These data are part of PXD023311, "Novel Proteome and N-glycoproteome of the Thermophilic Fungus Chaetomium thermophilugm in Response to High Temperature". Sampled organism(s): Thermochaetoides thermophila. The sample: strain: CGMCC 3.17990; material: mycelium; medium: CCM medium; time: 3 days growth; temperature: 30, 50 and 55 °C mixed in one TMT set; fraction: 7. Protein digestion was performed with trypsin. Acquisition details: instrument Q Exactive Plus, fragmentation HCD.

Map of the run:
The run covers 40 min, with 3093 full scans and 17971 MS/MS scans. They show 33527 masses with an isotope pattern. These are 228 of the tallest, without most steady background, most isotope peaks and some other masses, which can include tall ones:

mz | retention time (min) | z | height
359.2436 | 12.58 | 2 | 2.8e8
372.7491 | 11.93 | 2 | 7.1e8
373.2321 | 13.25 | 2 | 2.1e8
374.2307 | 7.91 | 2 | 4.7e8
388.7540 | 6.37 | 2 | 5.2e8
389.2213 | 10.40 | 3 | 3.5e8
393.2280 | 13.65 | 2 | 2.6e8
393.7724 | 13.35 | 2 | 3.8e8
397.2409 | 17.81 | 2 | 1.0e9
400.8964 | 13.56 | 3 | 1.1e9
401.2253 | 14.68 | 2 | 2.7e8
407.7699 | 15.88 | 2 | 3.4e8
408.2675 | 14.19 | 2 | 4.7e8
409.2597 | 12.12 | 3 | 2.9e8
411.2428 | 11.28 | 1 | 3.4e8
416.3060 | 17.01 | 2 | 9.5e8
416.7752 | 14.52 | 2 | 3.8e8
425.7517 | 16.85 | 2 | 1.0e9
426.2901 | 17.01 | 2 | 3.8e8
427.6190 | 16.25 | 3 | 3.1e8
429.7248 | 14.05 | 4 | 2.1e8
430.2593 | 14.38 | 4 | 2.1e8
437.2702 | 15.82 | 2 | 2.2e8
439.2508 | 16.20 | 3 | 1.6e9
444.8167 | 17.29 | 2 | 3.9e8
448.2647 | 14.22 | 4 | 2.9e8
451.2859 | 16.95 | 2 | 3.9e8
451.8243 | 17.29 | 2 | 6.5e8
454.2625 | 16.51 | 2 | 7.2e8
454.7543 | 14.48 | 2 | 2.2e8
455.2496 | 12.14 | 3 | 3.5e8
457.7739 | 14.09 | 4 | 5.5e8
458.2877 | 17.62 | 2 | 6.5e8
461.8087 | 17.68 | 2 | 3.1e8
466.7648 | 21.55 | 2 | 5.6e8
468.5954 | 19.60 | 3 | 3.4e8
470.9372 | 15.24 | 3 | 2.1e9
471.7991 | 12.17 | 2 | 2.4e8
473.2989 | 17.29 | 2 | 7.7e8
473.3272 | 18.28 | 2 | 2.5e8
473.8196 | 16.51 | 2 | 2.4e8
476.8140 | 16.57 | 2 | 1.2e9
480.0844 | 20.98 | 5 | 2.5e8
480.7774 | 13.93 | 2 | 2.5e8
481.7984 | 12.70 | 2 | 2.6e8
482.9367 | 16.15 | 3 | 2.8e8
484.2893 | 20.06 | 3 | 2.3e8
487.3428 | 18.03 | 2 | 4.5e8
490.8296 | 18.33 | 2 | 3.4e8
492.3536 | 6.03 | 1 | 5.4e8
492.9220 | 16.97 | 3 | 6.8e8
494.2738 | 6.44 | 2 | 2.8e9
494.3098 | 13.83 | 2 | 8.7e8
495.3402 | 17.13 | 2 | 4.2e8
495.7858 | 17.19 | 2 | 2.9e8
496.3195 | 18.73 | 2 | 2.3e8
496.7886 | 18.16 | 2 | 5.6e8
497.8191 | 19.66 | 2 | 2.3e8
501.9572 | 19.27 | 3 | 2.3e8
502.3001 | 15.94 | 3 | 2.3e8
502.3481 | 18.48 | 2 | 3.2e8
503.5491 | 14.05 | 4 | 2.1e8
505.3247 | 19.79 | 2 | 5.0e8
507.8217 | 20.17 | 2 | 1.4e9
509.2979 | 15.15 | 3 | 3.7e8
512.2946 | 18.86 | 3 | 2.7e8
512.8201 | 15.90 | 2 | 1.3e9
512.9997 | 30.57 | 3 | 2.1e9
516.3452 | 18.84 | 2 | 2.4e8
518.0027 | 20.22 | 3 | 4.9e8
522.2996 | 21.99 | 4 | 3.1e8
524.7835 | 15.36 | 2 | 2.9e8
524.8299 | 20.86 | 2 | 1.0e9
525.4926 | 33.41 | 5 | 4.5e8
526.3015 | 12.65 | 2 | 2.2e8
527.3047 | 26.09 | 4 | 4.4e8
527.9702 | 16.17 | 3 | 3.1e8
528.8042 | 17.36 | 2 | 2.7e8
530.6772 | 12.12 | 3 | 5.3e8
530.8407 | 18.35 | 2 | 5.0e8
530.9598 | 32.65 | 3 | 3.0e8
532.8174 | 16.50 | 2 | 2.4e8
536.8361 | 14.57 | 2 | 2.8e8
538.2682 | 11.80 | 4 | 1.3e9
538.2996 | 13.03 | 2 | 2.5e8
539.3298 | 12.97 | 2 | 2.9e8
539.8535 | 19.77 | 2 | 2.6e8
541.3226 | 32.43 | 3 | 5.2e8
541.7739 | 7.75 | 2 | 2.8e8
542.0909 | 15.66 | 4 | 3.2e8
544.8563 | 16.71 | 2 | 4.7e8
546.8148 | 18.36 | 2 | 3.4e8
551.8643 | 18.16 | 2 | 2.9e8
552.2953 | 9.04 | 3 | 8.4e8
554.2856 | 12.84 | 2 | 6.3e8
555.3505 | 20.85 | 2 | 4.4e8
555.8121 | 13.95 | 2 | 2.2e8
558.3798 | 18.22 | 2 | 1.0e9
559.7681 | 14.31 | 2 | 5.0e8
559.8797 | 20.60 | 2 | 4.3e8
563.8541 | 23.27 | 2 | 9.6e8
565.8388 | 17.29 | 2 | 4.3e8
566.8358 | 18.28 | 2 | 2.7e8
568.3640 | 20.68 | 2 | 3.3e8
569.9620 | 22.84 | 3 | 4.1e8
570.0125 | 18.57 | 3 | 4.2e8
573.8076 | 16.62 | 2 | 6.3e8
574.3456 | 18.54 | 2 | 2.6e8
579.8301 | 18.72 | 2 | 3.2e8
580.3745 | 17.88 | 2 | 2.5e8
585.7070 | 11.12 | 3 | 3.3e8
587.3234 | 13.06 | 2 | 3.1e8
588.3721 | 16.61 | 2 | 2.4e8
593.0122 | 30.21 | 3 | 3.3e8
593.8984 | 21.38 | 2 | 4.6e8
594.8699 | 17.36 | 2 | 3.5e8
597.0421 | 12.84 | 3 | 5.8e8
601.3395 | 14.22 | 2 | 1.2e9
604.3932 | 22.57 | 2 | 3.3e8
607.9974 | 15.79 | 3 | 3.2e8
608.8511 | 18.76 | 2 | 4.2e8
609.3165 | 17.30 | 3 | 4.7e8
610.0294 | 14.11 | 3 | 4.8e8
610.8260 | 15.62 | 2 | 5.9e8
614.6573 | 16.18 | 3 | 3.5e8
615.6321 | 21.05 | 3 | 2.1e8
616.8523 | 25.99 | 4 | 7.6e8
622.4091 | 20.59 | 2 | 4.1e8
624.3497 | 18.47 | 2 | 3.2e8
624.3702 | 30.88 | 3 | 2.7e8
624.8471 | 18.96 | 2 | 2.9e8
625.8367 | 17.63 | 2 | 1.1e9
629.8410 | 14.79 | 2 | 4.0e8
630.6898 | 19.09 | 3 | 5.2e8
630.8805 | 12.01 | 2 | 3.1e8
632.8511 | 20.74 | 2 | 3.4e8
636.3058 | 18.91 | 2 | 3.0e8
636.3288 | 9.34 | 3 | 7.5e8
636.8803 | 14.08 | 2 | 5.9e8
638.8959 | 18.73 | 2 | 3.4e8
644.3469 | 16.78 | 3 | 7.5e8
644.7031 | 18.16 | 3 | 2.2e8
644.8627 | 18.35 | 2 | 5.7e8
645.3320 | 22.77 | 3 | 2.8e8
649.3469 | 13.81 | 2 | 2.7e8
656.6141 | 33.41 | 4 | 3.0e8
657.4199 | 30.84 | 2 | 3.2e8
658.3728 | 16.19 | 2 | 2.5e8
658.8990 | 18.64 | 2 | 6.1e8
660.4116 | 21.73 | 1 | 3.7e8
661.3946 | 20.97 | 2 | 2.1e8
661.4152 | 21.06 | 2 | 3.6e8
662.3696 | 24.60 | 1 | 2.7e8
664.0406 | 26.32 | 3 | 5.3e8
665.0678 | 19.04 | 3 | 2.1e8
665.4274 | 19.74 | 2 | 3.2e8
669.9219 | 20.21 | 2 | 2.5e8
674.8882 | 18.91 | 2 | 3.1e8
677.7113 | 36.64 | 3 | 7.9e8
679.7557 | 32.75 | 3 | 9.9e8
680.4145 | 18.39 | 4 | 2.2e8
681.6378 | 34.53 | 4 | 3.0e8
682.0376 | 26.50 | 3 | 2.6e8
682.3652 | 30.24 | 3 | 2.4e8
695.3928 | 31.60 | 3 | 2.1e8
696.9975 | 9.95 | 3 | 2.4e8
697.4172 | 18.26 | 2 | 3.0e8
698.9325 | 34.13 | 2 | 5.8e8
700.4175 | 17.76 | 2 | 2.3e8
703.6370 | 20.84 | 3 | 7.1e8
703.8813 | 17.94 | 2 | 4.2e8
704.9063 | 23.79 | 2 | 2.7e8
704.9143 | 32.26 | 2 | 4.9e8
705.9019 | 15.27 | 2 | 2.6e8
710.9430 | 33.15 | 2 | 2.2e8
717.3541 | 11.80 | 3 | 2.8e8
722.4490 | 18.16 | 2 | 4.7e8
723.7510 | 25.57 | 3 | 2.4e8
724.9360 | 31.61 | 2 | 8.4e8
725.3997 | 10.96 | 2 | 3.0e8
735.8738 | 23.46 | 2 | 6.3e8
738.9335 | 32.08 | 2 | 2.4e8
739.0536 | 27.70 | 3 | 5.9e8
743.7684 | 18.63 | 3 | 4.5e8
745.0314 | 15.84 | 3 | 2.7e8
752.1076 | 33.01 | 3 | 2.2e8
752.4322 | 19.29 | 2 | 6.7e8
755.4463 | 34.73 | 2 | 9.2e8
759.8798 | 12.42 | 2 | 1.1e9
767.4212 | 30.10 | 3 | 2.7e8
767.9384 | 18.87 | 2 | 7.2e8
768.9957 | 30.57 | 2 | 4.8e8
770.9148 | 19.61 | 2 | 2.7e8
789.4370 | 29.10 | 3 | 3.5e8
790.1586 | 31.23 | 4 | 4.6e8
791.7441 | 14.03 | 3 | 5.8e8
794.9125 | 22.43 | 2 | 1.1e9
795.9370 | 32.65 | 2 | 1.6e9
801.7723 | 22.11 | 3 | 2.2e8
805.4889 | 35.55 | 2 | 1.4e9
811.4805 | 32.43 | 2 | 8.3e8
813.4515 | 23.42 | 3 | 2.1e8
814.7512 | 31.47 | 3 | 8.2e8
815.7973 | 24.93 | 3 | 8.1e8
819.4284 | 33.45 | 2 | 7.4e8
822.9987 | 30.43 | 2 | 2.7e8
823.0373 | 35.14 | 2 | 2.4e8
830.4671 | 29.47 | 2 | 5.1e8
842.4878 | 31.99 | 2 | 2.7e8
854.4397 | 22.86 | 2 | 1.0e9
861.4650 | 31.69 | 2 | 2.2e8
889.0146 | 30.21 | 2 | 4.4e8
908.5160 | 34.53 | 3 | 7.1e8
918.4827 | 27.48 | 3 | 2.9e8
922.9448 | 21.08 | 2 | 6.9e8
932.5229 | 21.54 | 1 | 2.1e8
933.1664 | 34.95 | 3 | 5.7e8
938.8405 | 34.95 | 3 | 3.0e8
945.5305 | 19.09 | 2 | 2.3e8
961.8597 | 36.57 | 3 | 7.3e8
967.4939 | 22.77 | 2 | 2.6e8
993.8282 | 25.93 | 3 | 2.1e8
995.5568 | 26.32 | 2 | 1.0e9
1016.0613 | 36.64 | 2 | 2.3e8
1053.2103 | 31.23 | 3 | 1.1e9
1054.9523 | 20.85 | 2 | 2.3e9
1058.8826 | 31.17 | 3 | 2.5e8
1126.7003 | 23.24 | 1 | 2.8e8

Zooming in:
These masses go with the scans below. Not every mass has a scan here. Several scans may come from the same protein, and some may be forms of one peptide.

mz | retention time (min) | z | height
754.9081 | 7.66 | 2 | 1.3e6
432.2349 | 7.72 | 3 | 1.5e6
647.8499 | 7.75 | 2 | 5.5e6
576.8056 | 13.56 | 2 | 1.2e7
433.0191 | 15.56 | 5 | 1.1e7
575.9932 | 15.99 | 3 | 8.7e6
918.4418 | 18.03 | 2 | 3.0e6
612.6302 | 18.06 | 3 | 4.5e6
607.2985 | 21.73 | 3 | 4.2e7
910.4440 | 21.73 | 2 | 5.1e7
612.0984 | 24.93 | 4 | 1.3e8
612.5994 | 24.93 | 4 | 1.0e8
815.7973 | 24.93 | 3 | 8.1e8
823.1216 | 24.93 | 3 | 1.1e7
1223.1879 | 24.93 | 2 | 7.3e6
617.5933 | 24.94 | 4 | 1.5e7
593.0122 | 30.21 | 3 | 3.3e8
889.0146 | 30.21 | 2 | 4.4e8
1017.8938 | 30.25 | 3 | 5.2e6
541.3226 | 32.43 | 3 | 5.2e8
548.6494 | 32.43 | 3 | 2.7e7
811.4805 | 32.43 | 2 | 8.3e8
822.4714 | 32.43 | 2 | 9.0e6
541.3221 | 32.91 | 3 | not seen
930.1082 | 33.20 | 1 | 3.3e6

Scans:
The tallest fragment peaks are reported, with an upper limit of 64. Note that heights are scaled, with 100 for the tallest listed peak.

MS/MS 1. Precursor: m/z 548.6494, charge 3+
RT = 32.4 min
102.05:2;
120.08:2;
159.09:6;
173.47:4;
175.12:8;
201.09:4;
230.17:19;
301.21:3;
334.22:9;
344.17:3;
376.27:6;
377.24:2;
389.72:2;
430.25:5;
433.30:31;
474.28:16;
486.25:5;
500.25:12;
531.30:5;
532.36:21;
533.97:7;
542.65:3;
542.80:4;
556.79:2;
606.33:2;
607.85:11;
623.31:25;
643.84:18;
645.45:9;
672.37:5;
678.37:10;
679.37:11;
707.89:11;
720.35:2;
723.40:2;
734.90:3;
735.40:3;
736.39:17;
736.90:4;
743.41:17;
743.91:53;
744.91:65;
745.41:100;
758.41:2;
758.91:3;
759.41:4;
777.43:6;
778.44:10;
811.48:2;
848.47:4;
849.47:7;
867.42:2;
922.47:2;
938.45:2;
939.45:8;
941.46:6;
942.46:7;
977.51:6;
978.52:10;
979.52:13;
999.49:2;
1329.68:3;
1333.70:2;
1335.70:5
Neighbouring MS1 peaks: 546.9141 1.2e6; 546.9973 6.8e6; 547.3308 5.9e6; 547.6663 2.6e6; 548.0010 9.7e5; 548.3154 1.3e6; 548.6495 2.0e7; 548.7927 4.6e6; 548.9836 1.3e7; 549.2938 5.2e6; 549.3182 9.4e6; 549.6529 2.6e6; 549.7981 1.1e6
Matches:
  [TMT6plex]-AETFVAEIVGK[TMT6plex] with a sodium ion in place of a proton (+21.982 Da); the site is not settled [90%]
From: Malate dehydrogenase (CTHT_0070260, G0SHJ7, Chaetomium thermophilum)
Peak labels: imm(E) = 102.05, imm(F) = 120.08, cleaved tag = 230.17, b1 = 301.21, y1 = 376.27, b2 = 430.25, y2 = 433.30, b3 = 531.30, y3 = 532.36, prec-H2O³⁺ = 542.65, y9²⁺ = 607.85, y4 = 645.45, y10²⁺ = 672.37, b4 = 678.37, b5 = 777.43, b6 = 848.47, b7 = 999.49

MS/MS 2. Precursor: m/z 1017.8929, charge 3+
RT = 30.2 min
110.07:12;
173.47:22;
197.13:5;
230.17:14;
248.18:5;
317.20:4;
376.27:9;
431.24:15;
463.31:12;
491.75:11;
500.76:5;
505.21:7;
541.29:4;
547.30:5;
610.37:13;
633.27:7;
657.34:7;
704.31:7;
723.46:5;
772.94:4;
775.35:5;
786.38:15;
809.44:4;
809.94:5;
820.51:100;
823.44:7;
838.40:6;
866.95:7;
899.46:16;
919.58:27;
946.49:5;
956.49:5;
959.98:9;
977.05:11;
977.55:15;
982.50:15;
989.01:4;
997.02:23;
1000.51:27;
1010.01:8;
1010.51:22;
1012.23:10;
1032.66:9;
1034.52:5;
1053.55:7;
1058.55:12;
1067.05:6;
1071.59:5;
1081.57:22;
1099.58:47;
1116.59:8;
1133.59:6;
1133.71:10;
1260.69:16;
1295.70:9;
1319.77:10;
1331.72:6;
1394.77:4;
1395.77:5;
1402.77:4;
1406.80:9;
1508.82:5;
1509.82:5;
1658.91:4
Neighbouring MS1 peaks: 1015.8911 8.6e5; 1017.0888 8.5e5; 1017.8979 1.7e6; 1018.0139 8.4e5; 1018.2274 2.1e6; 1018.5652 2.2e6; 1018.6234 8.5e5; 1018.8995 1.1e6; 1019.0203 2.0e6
Matches:
  [TMT6plex]-SNPQ[Deamidated]ELTVPVVGGHSGETIVPLFSK[TMT6plex] [90%]
  [TMT6plex]-SN[Deamidated]PQELTVPVVGGHSGETIVPLFSK[TMT6plex] [5%]
From: Malate dehydrogenase (CTHT_0070260, G0SHJ7, Chaetomium thermophilum)
Peak labels, assuming the first: imm(H) = 110.07, int VP = 197.13, cleaved tag = 230.17, b1 = 317.20, y1 = 376.27, b2 = 431.24, y2 = 463.31, int PVVGGH = 547.30, y3 = 610.37, b4 = 657.34, y4 = 723.46, b5 = 786.38, y5 = 820.51, b14²⁺ = 823.44, b15²⁺ = 866.95, b6 = 899.46, y6 = 919.58, b17²⁺ = 959.98, y17²⁺ = 977.05, y17²⁺ iso1 = 977.55, b7-H2O = 982.50, b7 = 1000.51, b18²⁺ = 1010.51, prec-NH3³⁺ = 1012.23, y7 = 1032.66, b19-NH3²⁺ = 1058.55, b19²⁺ = 1067.05, a8 = 1071.59, b8-H2O = 1081.57, b8 = 1099.58, b20²⁺ = 1116.59, y8 = 1133.71, b10 = 1295.70, y10 = 1319.77, b11 = 1394.77, b11 iso1 = 1395.77, y11 = 1406.80, b13 = 1508.82, b13 iso1 = 1509.82

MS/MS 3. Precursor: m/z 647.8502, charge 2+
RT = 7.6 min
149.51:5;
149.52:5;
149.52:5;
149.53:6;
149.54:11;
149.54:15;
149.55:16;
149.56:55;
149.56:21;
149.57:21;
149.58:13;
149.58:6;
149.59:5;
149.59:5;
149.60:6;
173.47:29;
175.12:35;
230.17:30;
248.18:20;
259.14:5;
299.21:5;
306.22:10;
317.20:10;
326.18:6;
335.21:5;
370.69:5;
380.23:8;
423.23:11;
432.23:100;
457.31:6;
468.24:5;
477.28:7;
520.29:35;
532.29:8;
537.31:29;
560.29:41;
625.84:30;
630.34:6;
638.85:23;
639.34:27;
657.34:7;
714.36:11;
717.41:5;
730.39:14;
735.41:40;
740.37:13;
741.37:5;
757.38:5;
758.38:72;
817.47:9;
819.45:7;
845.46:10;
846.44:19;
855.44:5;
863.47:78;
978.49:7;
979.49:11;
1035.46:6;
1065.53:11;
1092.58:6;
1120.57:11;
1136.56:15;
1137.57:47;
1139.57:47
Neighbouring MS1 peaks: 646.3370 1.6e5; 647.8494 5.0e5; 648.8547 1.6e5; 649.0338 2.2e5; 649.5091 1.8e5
Matches:
  [TMT6plex]-SDQPTPPPAR [99%]
From: Uncharacterized protein (CTHT_0026480, G0S6J9, Chaetomium thermophilum)
Peak labels: y1 = 175.12, cleaved tag = 230.17, b1 = 317.20, y3-NH3 = 326.18, y4-NH3 = 423.23, b2 = 432.23, y5-NH3 = 520.29, a3 = 532.29, y5 = 537.31, b3 = 560.29, prec-H2O²⁺ = 638.85, prec-NH3²⁺ = 639.34, b4 = 657.34, y7-H2O = 717.41, a5 = 730.39, y7 = 735.41, b5-H2O = 740.37, b5 = 758.38, y8-H2O = 845.46, y8-NH3 = 846.44, b6 = 855.44, y8 = 863.47, y9 = 978.49

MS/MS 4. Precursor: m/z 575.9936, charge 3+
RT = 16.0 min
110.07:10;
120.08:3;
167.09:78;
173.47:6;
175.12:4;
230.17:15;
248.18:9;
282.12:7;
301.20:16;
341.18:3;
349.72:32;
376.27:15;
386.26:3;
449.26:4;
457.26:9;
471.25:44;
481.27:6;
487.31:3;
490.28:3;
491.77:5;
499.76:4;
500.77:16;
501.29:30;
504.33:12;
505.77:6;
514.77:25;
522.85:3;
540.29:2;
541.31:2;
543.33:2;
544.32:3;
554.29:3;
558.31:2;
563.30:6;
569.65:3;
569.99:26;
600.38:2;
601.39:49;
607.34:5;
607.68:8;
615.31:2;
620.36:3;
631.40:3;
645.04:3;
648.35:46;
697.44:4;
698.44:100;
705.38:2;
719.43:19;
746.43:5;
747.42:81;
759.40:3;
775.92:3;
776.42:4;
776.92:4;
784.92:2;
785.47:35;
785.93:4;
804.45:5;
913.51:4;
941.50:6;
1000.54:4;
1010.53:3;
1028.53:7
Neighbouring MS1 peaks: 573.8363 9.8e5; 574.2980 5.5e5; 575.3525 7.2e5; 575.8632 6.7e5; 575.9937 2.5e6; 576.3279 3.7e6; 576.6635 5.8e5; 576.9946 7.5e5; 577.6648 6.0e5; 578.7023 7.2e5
Matches:
  [TMT6plex]-GVDFVH[Carbamidomethyl]SPPQK[TMT6plex] [90%]
From: Malate dehydrogenase (CTHT_0070260, G0SHJ7, Chaetomium thermophilum)
Peak labels: imm(H) = 110.07, imm(F) = 120.08, cleaved tag = 230.17, int H[Carbamidomethyl]S = 282.12, y3²⁺ = 301.20, y4²⁺ = 349.72, y1 = 376.27, b2 = 386.26, b6²⁺ = 471.25, y6-H2O²⁺ = 481.27, y2-NH3 = 487.31, y6²⁺ = 490.28, b3 = 501.29, y2 = 504.33, b7-H2O²⁺ = 505.77, b7²⁺ = 514.77, b8-H2O²⁺ = 554.29, b8²⁺ = 563.30, prec-H2O³⁺ = 569.99, y3 = 601.39, a4 = 620.36, b4 = 648.35, y4 = 698.44, a5 = 719.43, b5 = 747.42, y5 = 785.47, a6 = 913.51, b6 = 941.50, a7 = 1000.54, b7-H2O = 1010.53, b7 = 1028.53

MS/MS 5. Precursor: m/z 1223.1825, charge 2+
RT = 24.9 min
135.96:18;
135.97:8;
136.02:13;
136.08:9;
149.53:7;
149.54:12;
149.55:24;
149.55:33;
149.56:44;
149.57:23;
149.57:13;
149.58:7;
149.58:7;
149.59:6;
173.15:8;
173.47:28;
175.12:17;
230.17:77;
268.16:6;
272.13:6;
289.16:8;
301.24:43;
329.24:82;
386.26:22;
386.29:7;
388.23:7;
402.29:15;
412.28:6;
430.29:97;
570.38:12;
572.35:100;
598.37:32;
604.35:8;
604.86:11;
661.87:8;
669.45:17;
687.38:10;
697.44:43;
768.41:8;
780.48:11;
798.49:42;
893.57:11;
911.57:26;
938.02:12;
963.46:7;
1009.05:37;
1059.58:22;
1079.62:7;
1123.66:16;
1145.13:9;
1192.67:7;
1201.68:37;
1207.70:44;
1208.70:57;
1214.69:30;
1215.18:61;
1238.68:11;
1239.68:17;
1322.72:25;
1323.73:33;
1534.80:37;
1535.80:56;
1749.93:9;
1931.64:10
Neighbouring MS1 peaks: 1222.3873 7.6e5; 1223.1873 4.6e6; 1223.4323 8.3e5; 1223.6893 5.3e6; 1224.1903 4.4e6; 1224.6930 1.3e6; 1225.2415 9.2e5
Matches:
  [TMT6plex]-VTPAVTIPDDK[TMT6plex]YDALVNR [99%]
From: Malate dehydrogenase (CTHT_0070260, G0SHJ7, Chaetomium thermophilum)
Peak labels: imm(Y) = 136.08, y1 = 175.12, cleaved tag = 230.17, int PAV = 268.16, y2-NH3 = 272.13, y2 = 289.16, a1 = 301.24, b1 = 329.24, y3 = 388.23, a2 = 402.29, b2-H2O = 412.28, b2 = 430.29, a4 = 570.38, y5 = 572.35, b4 = 598.37, y9²⁺ = 661.87, a5 = 669.45, y6 = 687.38, b5 = 697.44, b6-H2O = 780.48, b6 = 798.49, b7-H2O = 893.57, b7 = 911.57, int PDDK[TMT6plex]YD = 963.46, b9 = 1123.66, y8 = 1207.70, y8 iso1 = 1208.70, prec-NH3²⁺ = 1214.69, prec-NH3²⁺ iso1 = 1215.18, b10 = 1238.68, y9 = 1322.72, y9 iso1 = 1323.73, y11 = 1534.80, y11 iso1 = 1535.80

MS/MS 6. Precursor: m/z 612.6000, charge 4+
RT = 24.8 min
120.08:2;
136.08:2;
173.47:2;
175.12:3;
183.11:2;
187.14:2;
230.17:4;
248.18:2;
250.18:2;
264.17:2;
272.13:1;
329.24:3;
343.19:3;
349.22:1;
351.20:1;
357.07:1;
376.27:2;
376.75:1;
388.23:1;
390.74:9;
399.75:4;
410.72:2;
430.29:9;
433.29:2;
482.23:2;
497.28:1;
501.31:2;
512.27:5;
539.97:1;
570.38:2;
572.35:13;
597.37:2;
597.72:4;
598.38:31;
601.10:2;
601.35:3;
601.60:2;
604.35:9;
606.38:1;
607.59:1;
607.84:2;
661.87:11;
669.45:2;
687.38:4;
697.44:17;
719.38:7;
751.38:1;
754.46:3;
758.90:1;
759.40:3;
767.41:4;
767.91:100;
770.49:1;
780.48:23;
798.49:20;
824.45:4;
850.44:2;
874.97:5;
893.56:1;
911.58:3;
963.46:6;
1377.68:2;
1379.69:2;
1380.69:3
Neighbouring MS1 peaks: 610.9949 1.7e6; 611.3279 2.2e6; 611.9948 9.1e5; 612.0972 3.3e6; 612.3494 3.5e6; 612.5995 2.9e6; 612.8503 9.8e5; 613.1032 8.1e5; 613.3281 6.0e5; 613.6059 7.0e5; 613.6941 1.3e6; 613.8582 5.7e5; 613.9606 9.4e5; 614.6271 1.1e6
Matches:
  [TMT6plex]-VTPAVTIPDDK[TMT6plex]YDALVNR as its M+2 isotope [99%]
From: Malate dehydrogenase (CTHT_0070260, G0SHJ7, Chaetomium thermophilum)
Peak labels: imm(Y) = 136.08, y1 = 175.12, cleaved tag = 230.17, y2-NH3 = 272.13, b1 = 329.24, y3 = 388.23, b2 = 430.29, y4 = 501.31, y11³⁺ = 512.27, a4 = 570.38, y5 = 572.35, b4 = 598.38, y8²⁺ = 604.35, prec-H2O⁴⁺ = 607.59, prec-NH3⁴⁺ = 607.84, y9²⁺ = 661.87, a5 = 669.45, y6 = 687.38, b5 = 697.44, y10²⁺ = 719.38, int DDK[TMT6plex]Y = 751.38, y11-H2O²⁺ = 758.90, y11-NH3²⁺ = 759.40, y11²⁺ = 767.91, a6 = 770.49, b6-H2O = 780.48, b6 = 798.49, y12²⁺ = 824.45, y7 = 850.44, y13²⁺ = 874.97, b7-H2O = 893.56, b7 = 911.58, int PDDK[TMT6plex]YD = 963.46

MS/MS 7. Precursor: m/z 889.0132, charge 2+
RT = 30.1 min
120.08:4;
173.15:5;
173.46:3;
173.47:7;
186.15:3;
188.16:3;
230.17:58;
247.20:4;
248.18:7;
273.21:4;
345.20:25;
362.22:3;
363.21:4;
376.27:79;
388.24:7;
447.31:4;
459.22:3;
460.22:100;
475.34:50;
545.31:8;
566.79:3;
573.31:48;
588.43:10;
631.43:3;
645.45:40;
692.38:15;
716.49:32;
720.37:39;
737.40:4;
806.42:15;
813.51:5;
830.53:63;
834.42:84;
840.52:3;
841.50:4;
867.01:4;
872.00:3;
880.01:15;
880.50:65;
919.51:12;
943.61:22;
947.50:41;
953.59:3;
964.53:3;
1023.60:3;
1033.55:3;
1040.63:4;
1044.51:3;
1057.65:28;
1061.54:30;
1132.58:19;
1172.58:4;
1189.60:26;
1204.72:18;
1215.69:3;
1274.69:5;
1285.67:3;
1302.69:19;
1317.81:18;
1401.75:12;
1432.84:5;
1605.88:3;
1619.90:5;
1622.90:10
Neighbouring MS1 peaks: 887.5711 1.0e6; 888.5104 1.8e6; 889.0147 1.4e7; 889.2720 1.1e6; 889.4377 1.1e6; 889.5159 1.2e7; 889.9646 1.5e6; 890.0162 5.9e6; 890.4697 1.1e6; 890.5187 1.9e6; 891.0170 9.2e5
Matches:
  [TMT6plex]-DDLFNINAGIVK[TMT6plex] [99%]
From: Malate dehydrogenase (CTHT_0070260, G0SHJ7, Chaetomium thermophilum)
Peak labels: imm(F) = 120.08, cleaved tag = 230.17, b1 = 345.20, y1 = 376.27, b2 = 460.22, y2 = 475.34, a3 = 545.31, b3 = 573.31, y3 = 588.43, y4 = 645.45, a4 = 692.38, y5 = 716.49, b4 = 720.37, a5 = 806.42, y6-NH3 = 813.51, y6 = 830.53, b5 = 834.42, prec-H2O²⁺ = 880.01, prec-NH3²⁺ = 880.50, a6 = 919.51, y7 = 943.61, b6 = 947.50, a7 = 1033.55, y8-NH3 = 1040.63, b7-NH3 = 1044.51, y8 = 1057.65, b7 = 1061.54, b8 = 1132.58, b9-NH3 = 1172.58, b9 = 1189.60, y9 = 1204.72, a10 = 1274.69, b10-NH3 = 1285.67, b10 = 1302.69, y10 = 1317.81, b11 = 1401.75, y11 = 1432.84

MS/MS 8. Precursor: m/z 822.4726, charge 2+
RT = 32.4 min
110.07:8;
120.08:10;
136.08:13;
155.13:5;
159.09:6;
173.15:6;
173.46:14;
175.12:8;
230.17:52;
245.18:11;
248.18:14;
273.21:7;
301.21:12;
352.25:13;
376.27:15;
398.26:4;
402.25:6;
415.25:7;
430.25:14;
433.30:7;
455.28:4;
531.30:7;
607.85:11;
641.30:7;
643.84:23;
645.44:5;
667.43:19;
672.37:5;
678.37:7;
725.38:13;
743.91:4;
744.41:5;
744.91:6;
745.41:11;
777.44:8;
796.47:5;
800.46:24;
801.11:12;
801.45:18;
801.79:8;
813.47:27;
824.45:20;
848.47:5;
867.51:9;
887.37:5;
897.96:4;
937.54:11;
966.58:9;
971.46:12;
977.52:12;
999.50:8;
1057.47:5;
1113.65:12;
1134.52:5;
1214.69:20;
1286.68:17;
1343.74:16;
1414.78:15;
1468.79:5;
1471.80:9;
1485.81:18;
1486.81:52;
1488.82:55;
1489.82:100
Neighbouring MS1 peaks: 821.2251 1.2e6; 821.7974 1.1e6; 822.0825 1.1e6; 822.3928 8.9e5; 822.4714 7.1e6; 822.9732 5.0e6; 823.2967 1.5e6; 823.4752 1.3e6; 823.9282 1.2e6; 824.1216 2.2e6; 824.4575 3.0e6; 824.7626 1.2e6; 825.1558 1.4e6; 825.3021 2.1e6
The same neutral mass as scan 1, in a different charge state and at about the same time. Shared peaks include scan 1's b5, b6, b7, y1, y2, y4, y9²⁺ and y10²⁺.
Matches:
  [TMT6plex]-AETFVAEIVGK[TMT6plex] with a sodium ion in place of a proton (+21.982 Da); the site is not settled [90%]
From: Malate dehydrogenase (CTHT_0070260, G0SHJ7, Chaetomium thermophilum)
Peak labels: imm(F) = 120.08, cleaved tag = 230.17, a1 = 273.21, b1 = 301.21, y1 = 376.27, a2 = 402.25, b2 = 430.25, y2 = 433.30, b3 = 531.30, y9²⁺ = 607.85, y4 = 645.44, y10²⁺ = 672.37, b4 = 678.37, b5 = 777.44, y5 = 796.47, prec-H2O²⁺ = 813.47, b6 = 848.47, y6 = 867.51, y7 = 966.58, b7 = 999.50, y8 = 1113.65, y9 = 1214.69, y10 = 1343.74

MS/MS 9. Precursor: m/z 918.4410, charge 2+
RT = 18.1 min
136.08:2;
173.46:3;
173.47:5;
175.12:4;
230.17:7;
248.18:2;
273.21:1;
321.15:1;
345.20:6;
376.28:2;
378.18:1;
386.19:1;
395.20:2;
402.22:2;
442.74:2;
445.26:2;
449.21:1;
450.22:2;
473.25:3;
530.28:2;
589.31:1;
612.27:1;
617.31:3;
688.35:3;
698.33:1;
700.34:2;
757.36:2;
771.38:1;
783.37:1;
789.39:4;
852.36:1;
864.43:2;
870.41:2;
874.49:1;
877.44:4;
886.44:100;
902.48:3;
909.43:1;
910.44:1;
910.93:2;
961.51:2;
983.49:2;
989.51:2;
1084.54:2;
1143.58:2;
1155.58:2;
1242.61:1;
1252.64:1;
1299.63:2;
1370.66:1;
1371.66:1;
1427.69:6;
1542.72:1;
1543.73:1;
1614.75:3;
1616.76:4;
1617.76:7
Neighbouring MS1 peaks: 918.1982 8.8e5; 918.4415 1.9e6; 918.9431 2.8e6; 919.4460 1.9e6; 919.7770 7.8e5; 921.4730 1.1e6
Matches:
  [TMT6plex]-DGAGSATLSM[Oxidation]AYAGYR [99%]
From: Malate dehydrogenase (CTHT_0070260, G0SHJ7, Chaetomium thermophilum)
Peak labels: imm(Y) = 136.08, y1 = 175.12, cleaved tag = 230.17, y2-NH3 = 321.15, b1 = 345.20, y3-NH3 = 378.18, y3 = 395.20, b2 = 402.22, a3 = 445.26, y4-NH3 = 449.21, b3 = 473.25, b4 = 530.28, a5 = 589.31, y5-NH3 = 612.27, b5 = 617.31, b6 = 688.35, y6 = 700.34, b7-H2O = 771.38, y7-CH4SO = 783.37, b7 = 789.39, y8-CH4SO = 870.41, a8 = 874.49, prec-CH4SO²⁺ = 886.44, b8 = 902.48, prec-H2O²⁺ = 909.43, a9 = 961.51, y9-CH4SO = 983.49, b9 = 989.51, y10-CH4SO = 1084.54, b11-CH4SO = 1143.58, y11-CH4SO = 1155.58, y12-CH4SO = 1242.61, y13-CH4SO = 1299.63, b12 = 1370.66, b12 iso1 = 1371.66, y15-CH4SO = 1427.69

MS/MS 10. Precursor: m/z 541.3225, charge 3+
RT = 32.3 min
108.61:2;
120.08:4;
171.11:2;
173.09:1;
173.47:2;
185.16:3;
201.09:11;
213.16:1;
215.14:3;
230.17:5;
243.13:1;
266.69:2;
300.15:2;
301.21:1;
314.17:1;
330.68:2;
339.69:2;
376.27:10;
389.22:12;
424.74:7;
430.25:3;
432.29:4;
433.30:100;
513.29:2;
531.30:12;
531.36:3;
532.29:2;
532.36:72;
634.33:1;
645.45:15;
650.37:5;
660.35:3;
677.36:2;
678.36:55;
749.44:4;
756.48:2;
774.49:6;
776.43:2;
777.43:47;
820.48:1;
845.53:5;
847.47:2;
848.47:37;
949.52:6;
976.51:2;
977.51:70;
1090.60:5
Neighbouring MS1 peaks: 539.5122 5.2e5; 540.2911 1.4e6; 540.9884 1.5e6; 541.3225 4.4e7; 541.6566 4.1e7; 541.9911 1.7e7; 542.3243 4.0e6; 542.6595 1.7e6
Against scan 1, the neutral mass is about 21.98 Da lighter. Recurring here: scan 1's b3, b4, b5, b6, y1, y2, y3 and y4. Shifted by that mass: that scan's b7 to 977.51.
Matches:
  [TMT6plex]-AETFVAEIVGK[TMT6plex] [99%]
From: Malate dehydrogenase (CTHT_0070260, G0SHJ7, Chaetomium thermophilum)
Peak labels: imm(F) = 120.08, int VA = 171.11, int AE-CO = 173.09, int IV-CO = 185.16, int AE = 201.09, int IV = 213.16, int EI-CO = 215.14, cleaved tag = 230.17, int EI = 243.13, y3²⁺ = 266.69, int VAE = 300.15, b1 = 301.21, int AEI = 314.17, y1 = 376.27, b2 = 430.25, y2 = 433.30, b3-H2O = 513.29, b3 = 531.30, y3 = 532.36, y4 = 645.45, a4 = 650.37, b4-H2O = 660.35, b4 = 678.36, a5 = 749.44, y5-H2O = 756.48, y5 = 774.49, b5 = 777.43, a6 = 820.48, y6 = 845.53, b6 = 848.47, a7 = 949.52, b7 = 977.51, b8 = 1090.60

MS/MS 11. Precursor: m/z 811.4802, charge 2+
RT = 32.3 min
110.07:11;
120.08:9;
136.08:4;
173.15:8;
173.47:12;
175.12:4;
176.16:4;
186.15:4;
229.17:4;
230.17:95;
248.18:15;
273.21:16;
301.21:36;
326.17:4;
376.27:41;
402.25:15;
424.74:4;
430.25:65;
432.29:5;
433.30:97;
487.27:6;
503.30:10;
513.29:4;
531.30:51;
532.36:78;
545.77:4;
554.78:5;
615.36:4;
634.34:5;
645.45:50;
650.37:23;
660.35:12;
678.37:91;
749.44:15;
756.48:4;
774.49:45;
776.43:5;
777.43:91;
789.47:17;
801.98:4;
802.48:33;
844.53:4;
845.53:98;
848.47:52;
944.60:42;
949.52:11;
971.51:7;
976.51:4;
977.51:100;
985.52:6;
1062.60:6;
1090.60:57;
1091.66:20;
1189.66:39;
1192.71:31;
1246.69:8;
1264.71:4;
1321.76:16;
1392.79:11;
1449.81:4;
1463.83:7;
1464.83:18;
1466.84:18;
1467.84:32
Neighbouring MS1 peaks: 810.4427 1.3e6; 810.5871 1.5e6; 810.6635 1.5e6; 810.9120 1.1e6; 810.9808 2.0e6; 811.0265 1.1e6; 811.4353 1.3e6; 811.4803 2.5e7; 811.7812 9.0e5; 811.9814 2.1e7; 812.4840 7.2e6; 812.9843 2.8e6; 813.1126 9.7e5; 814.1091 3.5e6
The same neutral mass as scan 10, in a different charge state and at about the same time. Recurring here: scan 10's b7, b8, y1, y2, y3, y4, y5 and y6.
Matches:
  [TMT6plex]-AETFVAEIVGK[TMT6plex] [99%]
From: Malate dehydrogenase (CTHT_0070260, G0SHJ7, Chaetomium thermophilum)
Peak labels: imm(F) = 120.08, cleaved tag = 230.17, a1 = 273.21, b1 = 301.21, y1 = 376.27, a2 = 402.25, b2 = 430.25, y2 = 433.30, a3 = 503.30, b3-H2O = 513.29, b3 = 531.30, y3 = 532.36, y4 = 645.45, a4 = 650.37, b4-H2O = 660.35, b4 = 678.37, a5 = 749.44, y5-H2O = 756.48, y5 = 774.49, b5 = 777.43, prec-H2O²⁺ = 802.48, y6 = 845.53, b6 = 848.47, y7 = 944.60, a7 = 949.52, b7 = 977.51, a8 = 1062.60, b8 = 1090.60, y8 = 1091.66, b9 = 1189.66, y9 = 1192.71, b10 = 1246.69, y10 = 1321.76

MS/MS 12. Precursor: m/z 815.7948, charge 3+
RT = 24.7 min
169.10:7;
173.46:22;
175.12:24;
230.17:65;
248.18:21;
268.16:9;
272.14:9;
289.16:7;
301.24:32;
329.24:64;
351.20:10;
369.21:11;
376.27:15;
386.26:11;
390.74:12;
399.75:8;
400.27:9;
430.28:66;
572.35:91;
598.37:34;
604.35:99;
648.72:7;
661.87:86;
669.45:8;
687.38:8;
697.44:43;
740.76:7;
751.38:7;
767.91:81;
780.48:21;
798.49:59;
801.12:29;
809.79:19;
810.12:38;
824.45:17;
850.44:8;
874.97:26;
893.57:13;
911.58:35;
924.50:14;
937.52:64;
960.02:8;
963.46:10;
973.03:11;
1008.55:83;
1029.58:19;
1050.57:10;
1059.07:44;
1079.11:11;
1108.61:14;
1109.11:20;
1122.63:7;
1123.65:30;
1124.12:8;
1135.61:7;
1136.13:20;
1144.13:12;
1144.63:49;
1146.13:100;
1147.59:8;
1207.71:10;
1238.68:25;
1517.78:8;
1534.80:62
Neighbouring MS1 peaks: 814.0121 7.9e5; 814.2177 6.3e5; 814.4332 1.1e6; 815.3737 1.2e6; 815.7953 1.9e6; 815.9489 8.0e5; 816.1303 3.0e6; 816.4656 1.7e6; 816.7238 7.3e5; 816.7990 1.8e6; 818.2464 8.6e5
The same neutral mass as scan 5, in a different charge state and at about the same time. Shared peaks include that scan's b10, y1, y2, y5, y6, y8, y9²⁺ and y11.
Matches:
  [TMT6plex]-VTPAVTIPDDK[TMT6plex]YDALVNR [99%]
From: Malate dehydrogenase (CTHT_0070260, G0SHJ7, Chaetomium thermophilum)
Peak labels: int PA = 169.10, y1 = 175.12, cleaved tag = 230.17, int PAV = 268.16, y2-NH3 = 272.14, y2 = 289.16, a1 = 301.24, b1 = 329.24, int TPAV = 369.21, b2 = 430.28, y5 = 572.35, b4 = 598.37, y8²⁺ = 604.35, y9²⁺ = 661.87, a5 = 669.45, y6 = 687.38, b5 = 697.44, int DDK[TMT6plex]Y = 751.38, y11²⁺ = 767.91, b6-H2O = 780.48, b6 = 798.49, prec-H2O³⁺ = 809.79, prec-NH3³⁺ = 810.12, y12²⁺ = 824.45, y7 = 850.44, y13²⁺ = 874.97, b7-H2O = 893.57, b7 = 911.58, y14²⁺ = 924.50, b13²⁺ = 937.52, y15²⁺ = 960.02, int PDDK[TMT6plex]YD = 963.46, b14²⁺ = 973.03, y16²⁺ = 1008.55, b15²⁺ = 1029.58, y17-NH3²⁺ = 1050.57, y17²⁺ = 1059.07, b16²⁺ = 1079.11, b9 = 1123.65, b17²⁺ = 1136.13, y8 = 1207.71, b10 = 1238.68, y11-NH3 = 1517.78, y11 = 1534.80

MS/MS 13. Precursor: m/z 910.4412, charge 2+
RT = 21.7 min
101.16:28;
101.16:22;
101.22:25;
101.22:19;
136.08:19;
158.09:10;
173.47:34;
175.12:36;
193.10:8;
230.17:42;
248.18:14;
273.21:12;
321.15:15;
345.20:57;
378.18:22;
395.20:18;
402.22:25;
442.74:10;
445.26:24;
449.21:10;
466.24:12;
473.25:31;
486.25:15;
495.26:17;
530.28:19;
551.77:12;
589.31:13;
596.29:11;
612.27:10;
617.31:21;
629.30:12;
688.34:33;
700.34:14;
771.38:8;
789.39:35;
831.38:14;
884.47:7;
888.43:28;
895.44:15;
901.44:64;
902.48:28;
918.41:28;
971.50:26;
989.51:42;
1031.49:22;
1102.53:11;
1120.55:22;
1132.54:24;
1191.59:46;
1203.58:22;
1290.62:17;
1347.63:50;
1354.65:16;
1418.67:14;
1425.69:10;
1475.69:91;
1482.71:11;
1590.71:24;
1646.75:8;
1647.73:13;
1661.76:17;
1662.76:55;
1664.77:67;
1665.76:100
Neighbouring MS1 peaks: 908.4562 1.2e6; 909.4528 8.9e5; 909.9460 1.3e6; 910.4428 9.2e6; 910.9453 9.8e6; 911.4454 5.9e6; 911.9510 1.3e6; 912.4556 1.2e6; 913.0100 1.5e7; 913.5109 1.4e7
Relative to scan 9, this peptide measures about 16.00 Da lighter. Shared peaks include scan 9's b5, b6, b7, b8, b9, y1, y3 and y6. Shifted by that mass: that scan's b12 to 1354.65.
Matches:
  [TMT6plex]-DGAGSATLSMAYAGYR [99%]
From: Malate dehydrogenase (CTHT_0070260, G0SHJ7, Chaetomium thermophilum)
Peak labels: imm(Y) = 136.08, y1-NH3 = 158.09, y1 = 175.12, cleaved tag = 230.17, y2-NH3 = 321.15, b1 = 345.20, y3-NH3 = 378.18, y3 = 395.20, b2 = 402.22, a3 = 445.26, y4-NH3 = 449.21, y4 = 466.24, b3 = 473.25, b4 = 530.28, a5 = 589.31, y5-NH3 = 612.27, b5 = 617.31, y5 = 629.30, b6 = 688.34, y6 = 700.34, b7-H2O = 771.38, b7 = 789.39, y7 = 831.38, b8-H2O = 884.47, prec-H2O²⁺ = 901.44, b8 = 902.48, y8 = 918.41, b9-H2O = 971.50, b9 = 989.51, y9 = 1031.49, b10-H2O = 1102.53, b10 = 1120.55, y10 = 1132.54, b11 = 1191.59, y11 = 1203.58, y12 = 1290.62, y13 = 1347.63, b12 = 1354.65, y14 = 1418.67, b13 = 1425.69, y15 = 1475.69, b14 = 1482.71

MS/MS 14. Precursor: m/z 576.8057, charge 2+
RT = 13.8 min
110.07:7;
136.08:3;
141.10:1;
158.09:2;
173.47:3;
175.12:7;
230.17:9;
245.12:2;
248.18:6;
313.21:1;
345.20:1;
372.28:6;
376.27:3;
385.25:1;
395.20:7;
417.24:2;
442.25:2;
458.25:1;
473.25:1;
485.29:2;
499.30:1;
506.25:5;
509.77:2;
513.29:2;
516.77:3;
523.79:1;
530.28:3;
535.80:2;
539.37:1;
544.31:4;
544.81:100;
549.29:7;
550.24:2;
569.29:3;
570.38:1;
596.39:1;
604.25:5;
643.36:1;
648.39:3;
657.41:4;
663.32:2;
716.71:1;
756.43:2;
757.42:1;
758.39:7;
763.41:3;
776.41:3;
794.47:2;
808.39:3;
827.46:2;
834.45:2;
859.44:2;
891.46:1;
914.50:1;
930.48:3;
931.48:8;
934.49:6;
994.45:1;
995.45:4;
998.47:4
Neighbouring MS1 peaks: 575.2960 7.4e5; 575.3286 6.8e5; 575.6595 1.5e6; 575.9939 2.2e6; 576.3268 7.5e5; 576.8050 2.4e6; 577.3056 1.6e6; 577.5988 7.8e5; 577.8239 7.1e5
Matches:
  [TMT6plex]-M[Oxidation]ILGC[Carbamidomethyl]ASR [90%]
From: Raptor N-terminal CASPase-like domain-containing protein (CTHT_0014610, G0S1S2, Chaetomium thermophilum)
Peak labels: y1-NH3 = 158.09, y1 = 175.12, cleaved tag = 230.17, y2-NH3 = 245.12, b3-CH4SO = 539.37, prec-CH4SO²⁺ = 544.81, y5 = 550.24, b4-CH4SO = 596.39, y6 = 663.32, b5-CH4SO = 756.43, y7 = 776.41, b6-CH4SO = 827.46, b6 = 891.46, b7-CH4SO = 914.50
Probably co-isolated: [TMT6plex]-DAGLGDYGR [z=2] - y3 = 395.20, b3 = 473.25, b5 = 643.36, b6 = 758.39, y8 = 808.39

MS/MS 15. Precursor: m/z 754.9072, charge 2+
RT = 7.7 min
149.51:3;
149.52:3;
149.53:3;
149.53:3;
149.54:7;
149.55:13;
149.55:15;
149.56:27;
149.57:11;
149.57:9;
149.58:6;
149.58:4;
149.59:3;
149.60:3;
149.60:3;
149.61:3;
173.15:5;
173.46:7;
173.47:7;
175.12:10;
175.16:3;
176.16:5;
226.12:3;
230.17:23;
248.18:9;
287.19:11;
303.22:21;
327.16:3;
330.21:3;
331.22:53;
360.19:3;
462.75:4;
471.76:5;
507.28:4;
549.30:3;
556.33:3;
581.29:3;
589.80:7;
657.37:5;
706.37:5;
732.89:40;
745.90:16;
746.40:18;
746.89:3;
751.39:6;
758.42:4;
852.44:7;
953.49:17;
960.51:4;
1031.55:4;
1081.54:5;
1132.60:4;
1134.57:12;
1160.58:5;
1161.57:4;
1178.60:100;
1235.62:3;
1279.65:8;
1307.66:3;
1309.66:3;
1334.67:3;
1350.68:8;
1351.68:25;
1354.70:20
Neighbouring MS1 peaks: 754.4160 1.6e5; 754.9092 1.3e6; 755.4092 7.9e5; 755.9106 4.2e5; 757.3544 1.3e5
Matches:
  [TMT6plex]-TPQTTTTATTTR [99%]
From: Uncharacterized protein (CTHT_0026480, G0S6J9, Chaetomium thermophilum)
Peak labels: y1 = 175.12, int PQ = 226.12, cleaved tag = 230.17, a1 = 303.22, int PQT = 327.16, b1 = 331.22, y3-NH3 = 360.19, y5 = 549.30, b3 = 556.33, y11-NH3²⁺ = 581.29, y11²⁺ = 589.80, b4 = 657.37, prec-H2O²⁺ = 745.90, prec-H2O²⁺ iso1 = 746.40, y7 = 751.39, b5 = 758.42, y8 = 852.44, y9 = 953.49, b7 = 960.51, b8 = 1031.55, y10 = 1081.54, b9 = 1132.60, y11-H2O = 1160.58, y11-NH3 = 1161.57, y11 = 1178.60

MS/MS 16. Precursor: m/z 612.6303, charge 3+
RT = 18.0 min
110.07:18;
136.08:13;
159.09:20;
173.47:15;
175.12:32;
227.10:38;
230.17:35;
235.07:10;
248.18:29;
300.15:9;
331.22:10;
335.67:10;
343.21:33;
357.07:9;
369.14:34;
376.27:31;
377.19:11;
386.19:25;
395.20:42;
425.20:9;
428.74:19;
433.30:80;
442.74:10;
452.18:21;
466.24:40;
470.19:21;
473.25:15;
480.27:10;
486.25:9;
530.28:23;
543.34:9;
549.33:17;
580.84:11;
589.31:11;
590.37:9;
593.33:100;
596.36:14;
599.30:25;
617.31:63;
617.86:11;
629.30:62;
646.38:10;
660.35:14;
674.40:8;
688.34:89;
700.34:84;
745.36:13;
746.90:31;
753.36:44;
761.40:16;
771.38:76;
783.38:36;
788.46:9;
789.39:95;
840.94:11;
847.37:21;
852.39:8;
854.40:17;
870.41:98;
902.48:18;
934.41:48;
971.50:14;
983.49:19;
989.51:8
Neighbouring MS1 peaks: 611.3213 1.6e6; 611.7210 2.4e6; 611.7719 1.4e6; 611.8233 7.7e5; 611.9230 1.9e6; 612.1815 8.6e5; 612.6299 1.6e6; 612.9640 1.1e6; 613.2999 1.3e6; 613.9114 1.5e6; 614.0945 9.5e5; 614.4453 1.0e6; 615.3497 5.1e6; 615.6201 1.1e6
Same neutral mass as scan 9, in a different charge state and at about the same time. The peaks in common include scan 9's b5, b6, b7, b8, b9, y1, y3 and y6.
Matches:
  [TMT6plex]-DGAGSATLSM[Oxidation]AYAGYR [99%]
From: Malate dehydrogenase (CTHT_0070260, G0SHJ7, Chaetomium thermophilum)
Peak labels: imm(Y) = 136.08, y1 = 175.12, cleaved tag = 230.17, int SM[Oxidation] = 235.07, y3 = 395.20, y4 = 466.24, b3 = 473.25, b4 = 530.28, a5 = 589.31, b5-H2O = 599.30, b5 = 617.31, y5 = 629.30, a6 = 660.35, b6 = 688.34, y6 = 700.34, a7 = 761.40, b7-H2O = 771.38, y7-CH4SO = 783.38, b7 = 789.39, y7 = 847.37, y8-CH4SO = 870.41, b8 = 902.48, y8 = 934.41, b9-H2O = 971.50, y9-CH4SO = 983.49, b9 = 989.51

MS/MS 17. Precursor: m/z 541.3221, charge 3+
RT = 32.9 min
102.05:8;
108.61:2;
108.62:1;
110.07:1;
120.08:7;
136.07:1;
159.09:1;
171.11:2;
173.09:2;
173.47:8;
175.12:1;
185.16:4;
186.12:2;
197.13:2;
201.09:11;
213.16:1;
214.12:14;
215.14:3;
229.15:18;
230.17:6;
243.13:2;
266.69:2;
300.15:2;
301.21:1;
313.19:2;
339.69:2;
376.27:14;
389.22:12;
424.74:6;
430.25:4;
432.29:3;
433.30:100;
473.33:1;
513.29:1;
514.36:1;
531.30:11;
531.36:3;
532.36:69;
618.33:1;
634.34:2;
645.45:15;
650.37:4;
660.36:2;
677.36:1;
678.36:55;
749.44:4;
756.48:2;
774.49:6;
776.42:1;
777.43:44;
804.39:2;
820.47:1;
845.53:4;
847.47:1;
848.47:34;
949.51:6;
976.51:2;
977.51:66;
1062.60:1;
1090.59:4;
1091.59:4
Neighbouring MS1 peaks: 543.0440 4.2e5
Same precursor as scan 10. The peaks in common include scan 10's b8, y1, y2, y3, y3²⁺, y4, y5 and y6.
Matches:
  [TMT6plex]-AETFVAEIVGK[TMT6plex] [99%]
From: Malate dehydrogenase (CTHT_0070260, G0SHJ7, Chaetomium thermophilum)
Peak labels: imm(E) = 102.05, imm(F) = 120.08, int VA = 171.11, int AE-CO = 173.09, int IV-CO = 185.16, int AE = 201.09, int IV = 213.16, int EI-CO = 215.14, cleaved tag = 230.17, int EI = 243.13, y3²⁺ = 266.69, int VAE = 300.15, b1 = 301.21, y1 = 376.27, b2 = 430.25, y2 = 433.30, b3-H2O = 513.29, y3-H2O = 514.36, b3 = 531.30, y3 = 532.36, y4 = 645.45, a4 = 650.37, b4-H2O = 660.36, b4 = 678.36, a5 = 749.44, y5-H2O = 756.48, y5 = 774.49, b5 = 777.43, a6 = 820.47, y6 = 845.53, b6 = 848.47, a7 = 949.51, b7 = 977.51, a8 = 1062.60, b8 = 1090.59, b8 iso1 = 1091.59

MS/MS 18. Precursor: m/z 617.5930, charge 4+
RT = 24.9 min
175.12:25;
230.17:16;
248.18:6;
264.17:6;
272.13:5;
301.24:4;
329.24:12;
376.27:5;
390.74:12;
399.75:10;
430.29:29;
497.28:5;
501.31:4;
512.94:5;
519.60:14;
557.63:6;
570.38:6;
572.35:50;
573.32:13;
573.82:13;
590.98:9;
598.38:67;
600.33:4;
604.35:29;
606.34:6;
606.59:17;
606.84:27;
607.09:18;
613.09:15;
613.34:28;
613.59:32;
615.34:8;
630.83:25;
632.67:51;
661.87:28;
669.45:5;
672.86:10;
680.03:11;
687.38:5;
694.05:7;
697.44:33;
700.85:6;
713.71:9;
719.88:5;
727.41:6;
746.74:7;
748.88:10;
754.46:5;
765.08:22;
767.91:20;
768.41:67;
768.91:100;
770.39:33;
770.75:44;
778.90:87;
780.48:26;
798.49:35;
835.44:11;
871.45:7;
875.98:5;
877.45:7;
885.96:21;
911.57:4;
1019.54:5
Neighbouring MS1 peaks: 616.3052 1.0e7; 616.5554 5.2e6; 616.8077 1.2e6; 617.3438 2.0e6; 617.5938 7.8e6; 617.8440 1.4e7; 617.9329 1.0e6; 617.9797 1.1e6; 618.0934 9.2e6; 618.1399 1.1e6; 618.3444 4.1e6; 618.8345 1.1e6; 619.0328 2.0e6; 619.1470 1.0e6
Against scan 12, this peptide measures about 21.98 Da heavier. Shared peaks include scan 12's b5, b6, b7, y1, y5, y6, y8²⁺ and y9²⁺. Moved by the same mass, divided by the ion's charge: scan 12's y11²⁺ to 778.90, y12²⁺ to 835.44, y13²⁺ to 885.96, y16²⁺ to 1019.54.
Matches:
  [TMT6plex]-VTPAVTIPDDK[TMT6plex]YDALVNR with a sodium ion in place of a proton (+21.982 Da); the site is not settled [90%]
From: Malate dehydrogenase (CTHT_0070260, G0SHJ7, Chaetomium thermophilum)
Peak labels: y1 = 175.12, cleaved tag = 230.17, y2-NH3 = 272.13, a1 = 301.24, b1 = 329.24, b2 = 430.29, y4 = 501.31, y11³⁺ = 519.60, a4 = 570.38, y5 = 572.35, y13³⁺ = 590.98, b4 = 598.38, y8²⁺ = 604.35, prec-H2O⁴⁺ = 613.09, prec-NH3⁴⁺ = 613.34, prec-NH3⁴⁺ iso1 = 613.59, y9²⁺ = 661.87, a5 = 669.45, y16³⁺ = 680.03, y6 = 687.38, b5 = 697.44, y17³⁺ = 713.71, y11-NH3²⁺ = 770.39, y11²⁺ = 778.90, b6-H2O = 780.48, b6 = 798.49, y12²⁺ = 835.44, y13-NH3²⁺ = 877.45, y13²⁺ = 885.96, b7 = 911.57, y16²⁺ = 1019.54

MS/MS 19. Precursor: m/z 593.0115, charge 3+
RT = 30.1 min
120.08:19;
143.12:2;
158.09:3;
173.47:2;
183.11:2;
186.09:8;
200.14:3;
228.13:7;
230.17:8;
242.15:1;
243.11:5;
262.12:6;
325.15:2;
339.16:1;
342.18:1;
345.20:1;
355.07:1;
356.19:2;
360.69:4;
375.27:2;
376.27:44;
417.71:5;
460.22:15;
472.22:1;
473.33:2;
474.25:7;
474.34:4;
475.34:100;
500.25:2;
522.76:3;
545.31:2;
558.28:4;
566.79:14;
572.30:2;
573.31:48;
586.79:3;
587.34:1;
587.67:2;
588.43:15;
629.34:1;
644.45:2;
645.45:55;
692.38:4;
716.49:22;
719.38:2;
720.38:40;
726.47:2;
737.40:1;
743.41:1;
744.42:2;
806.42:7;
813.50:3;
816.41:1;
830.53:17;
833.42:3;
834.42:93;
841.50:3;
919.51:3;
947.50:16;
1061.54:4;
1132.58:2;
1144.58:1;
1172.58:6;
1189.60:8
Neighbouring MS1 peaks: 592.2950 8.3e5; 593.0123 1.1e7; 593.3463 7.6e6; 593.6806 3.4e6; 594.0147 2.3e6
Same neutral mass as scan 7, in a different charge state and at about the same time. Shared peaks include scan 7's b8, b9, y1, y2, y3, y4, y5 and y6.
Matches:
  [TMT6plex]-DDLFNINAGIVK[TMT6plex] [99%]
From: Malate dehydrogenase (CTHT_0070260, G0SHJ7, Chaetomium thermophilum)
Peak labels: imm(F) = 120.08, int NA-CO = 158.09, int NA = 186.09, int NI-CO = 200.14, int NI = 228.13, cleaved tag = 230.17, int AGI = 242.15, int NAG = 243.11, int FN = 262.12, int NIN = 342.18, b1 = 345.20, int INAG = 356.19, y1 = 376.27, b2 = 460.22, y2 = 475.34, a3 = 545.31, b3 = 573.31, prec-NH3³⁺ = 587.34, prec-NH3³⁺ iso1 = 587.67, y3 = 588.43, y4 = 645.45, a4 = 692.38, y5 = 716.49, b4 = 720.38, a5 = 806.42, y6-NH3 = 813.50, b5-H2O = 816.41, y6 = 830.53, b5 = 834.42, a6 = 919.51, b6 = 947.50, b7 = 1061.54, b8 = 1132.58, b9-NH3 = 1172.58, b9 = 1189.60

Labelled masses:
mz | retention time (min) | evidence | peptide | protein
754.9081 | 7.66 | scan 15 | [TMT6plex]-TPQTTTTATTTR | Uncharacterized protein (G0S6J9)
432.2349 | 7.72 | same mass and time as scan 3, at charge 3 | [TMT6plex]-SDQPTPPPAR | Uncharacterized protein (G0S6J9)
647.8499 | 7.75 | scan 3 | [TMT6plex]-SDQPTPPPAR | Uncharacterized protein (G0S6J9)
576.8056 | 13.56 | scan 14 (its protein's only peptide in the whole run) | [TMT6plex]-M[Oxidation]ILGC[Carbamidomethyl]ASR | Raptor N-terminal CASPase-like domain-containing protein (G0S1S2) (rests on one peptide)
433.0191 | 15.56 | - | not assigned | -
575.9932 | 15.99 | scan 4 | [TMT6plex]-GVDFVH[Carbamidomethyl]SPPQK[TMT6plex] | Malate dehydrogenase (G0SHJ7)
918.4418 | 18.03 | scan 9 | [TMT6plex]-DGAGSATLSM[Oxidation]AYAGYR | Malate dehydrogenase (G0SHJ7)
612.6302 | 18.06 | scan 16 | [TMT6plex]-DGAGSATLSM[Oxidation]AYAGYR | Malate dehydrogenase (G0SHJ7)
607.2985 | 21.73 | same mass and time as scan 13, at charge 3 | [TMT6plex]-DGAGSATLSMAYAGYR | Malate dehydrogenase (G0SHJ7)
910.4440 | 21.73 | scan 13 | [TMT6plex]-DGAGSATLSMAYAGYR | Malate dehydrogenase (G0SHJ7)
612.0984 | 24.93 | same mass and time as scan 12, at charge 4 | [TMT6plex]-VTPAVTIPDDK[TMT6plex]YDALVNR | Malate dehydrogenase (G0SHJ7)
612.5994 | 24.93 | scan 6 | [TMT6plex]-VTPAVTIPDDK[TMT6plex]YDALVNR as its M+2 isotope | Malate dehydrogenase (G0SHJ7)
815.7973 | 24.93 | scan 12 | [TMT6plex]-VTPAVTIPDDK[TMT6plex]YDALVNR | Malate dehydrogenase (G0SHJ7)
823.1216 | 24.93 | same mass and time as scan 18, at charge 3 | [TMT6plex]-VTPAVTIPDDK[TMT6plex]YDALVNR, carrying a sodium ion in place of a proton (+21.982 Da) at an undetermined site | Malate dehydrogenase (G0SHJ7)
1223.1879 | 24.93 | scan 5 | [TMT6plex]-VTPAVTIPDDK[TMT6plex]YDALVNR | Malate dehydrogenase (G0SHJ7)
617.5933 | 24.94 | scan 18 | [TMT6plex]-VTPAVTIPDDK[TMT6plex]YDALVNR, carrying a sodium ion in place of a proton (+21.982 Da) at an undetermined site | Malate dehydrogenase (G0SHJ7)
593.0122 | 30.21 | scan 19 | [TMT6plex]-DDLFNINAGIVK[TMT6plex] | Malate dehydrogenase (G0SHJ7)
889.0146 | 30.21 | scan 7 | [TMT6plex]-DDLFNINAGIVK[TMT6plex] | Malate dehydrogenase (G0SHJ7)
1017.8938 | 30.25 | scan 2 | [TMT6plex]-SNPQ[Deamidated]ELTVPVVGGHSGETIVPLFSK[TMT6plex] (site uncertain) | Malate dehydrogenase (G0SHJ7)
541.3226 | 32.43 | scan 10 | [TMT6plex]-AETFVAEIVGK[TMT6plex] | Malate dehydrogenase (G0SHJ7)
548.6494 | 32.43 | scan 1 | [TMT6plex]-AETFVAEIVGK[TMT6plex], carrying a sodium ion in place of a proton (+21.982 Da) at an undetermined site | Malate dehydrogenase (G0SHJ7)
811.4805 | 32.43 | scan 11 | [TMT6plex]-AETFVAEIVGK[TMT6plex] | Malate dehydrogenase (G0SHJ7)
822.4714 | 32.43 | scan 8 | [TMT6plex]-AETFVAEIVGK[TMT6plex], carrying a sodium ion in place of a proton (+21.982 Da) at an undetermined site | Malate dehydrogenase (G0SHJ7)
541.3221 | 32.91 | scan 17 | [TMT6plex]-AETFVAEIVGK[TMT6plex] | Malate dehydrogenase (G0SHJ7)
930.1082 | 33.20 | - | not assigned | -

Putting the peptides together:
- Scans 1, 2, 4, 5, 6, 7, 8, 9, 10, 11, 12, 13, 16, 17, 18 and 19: 6 peptides of Malate dehydrogenase (CTHT_0070260, G0SHJ7, Chaetomium thermophilum). These scans cover residues 89-100, 155-208, 221-236 and 320-330 of its 330 residues.
- Scans 3 and 15: 2 peptides of Uncharacterized protein (CTHT_0026480, G0S6J9, Chaetomium thermophilum). These scans cover residues 323-332 and 342-353 of its 481 residues.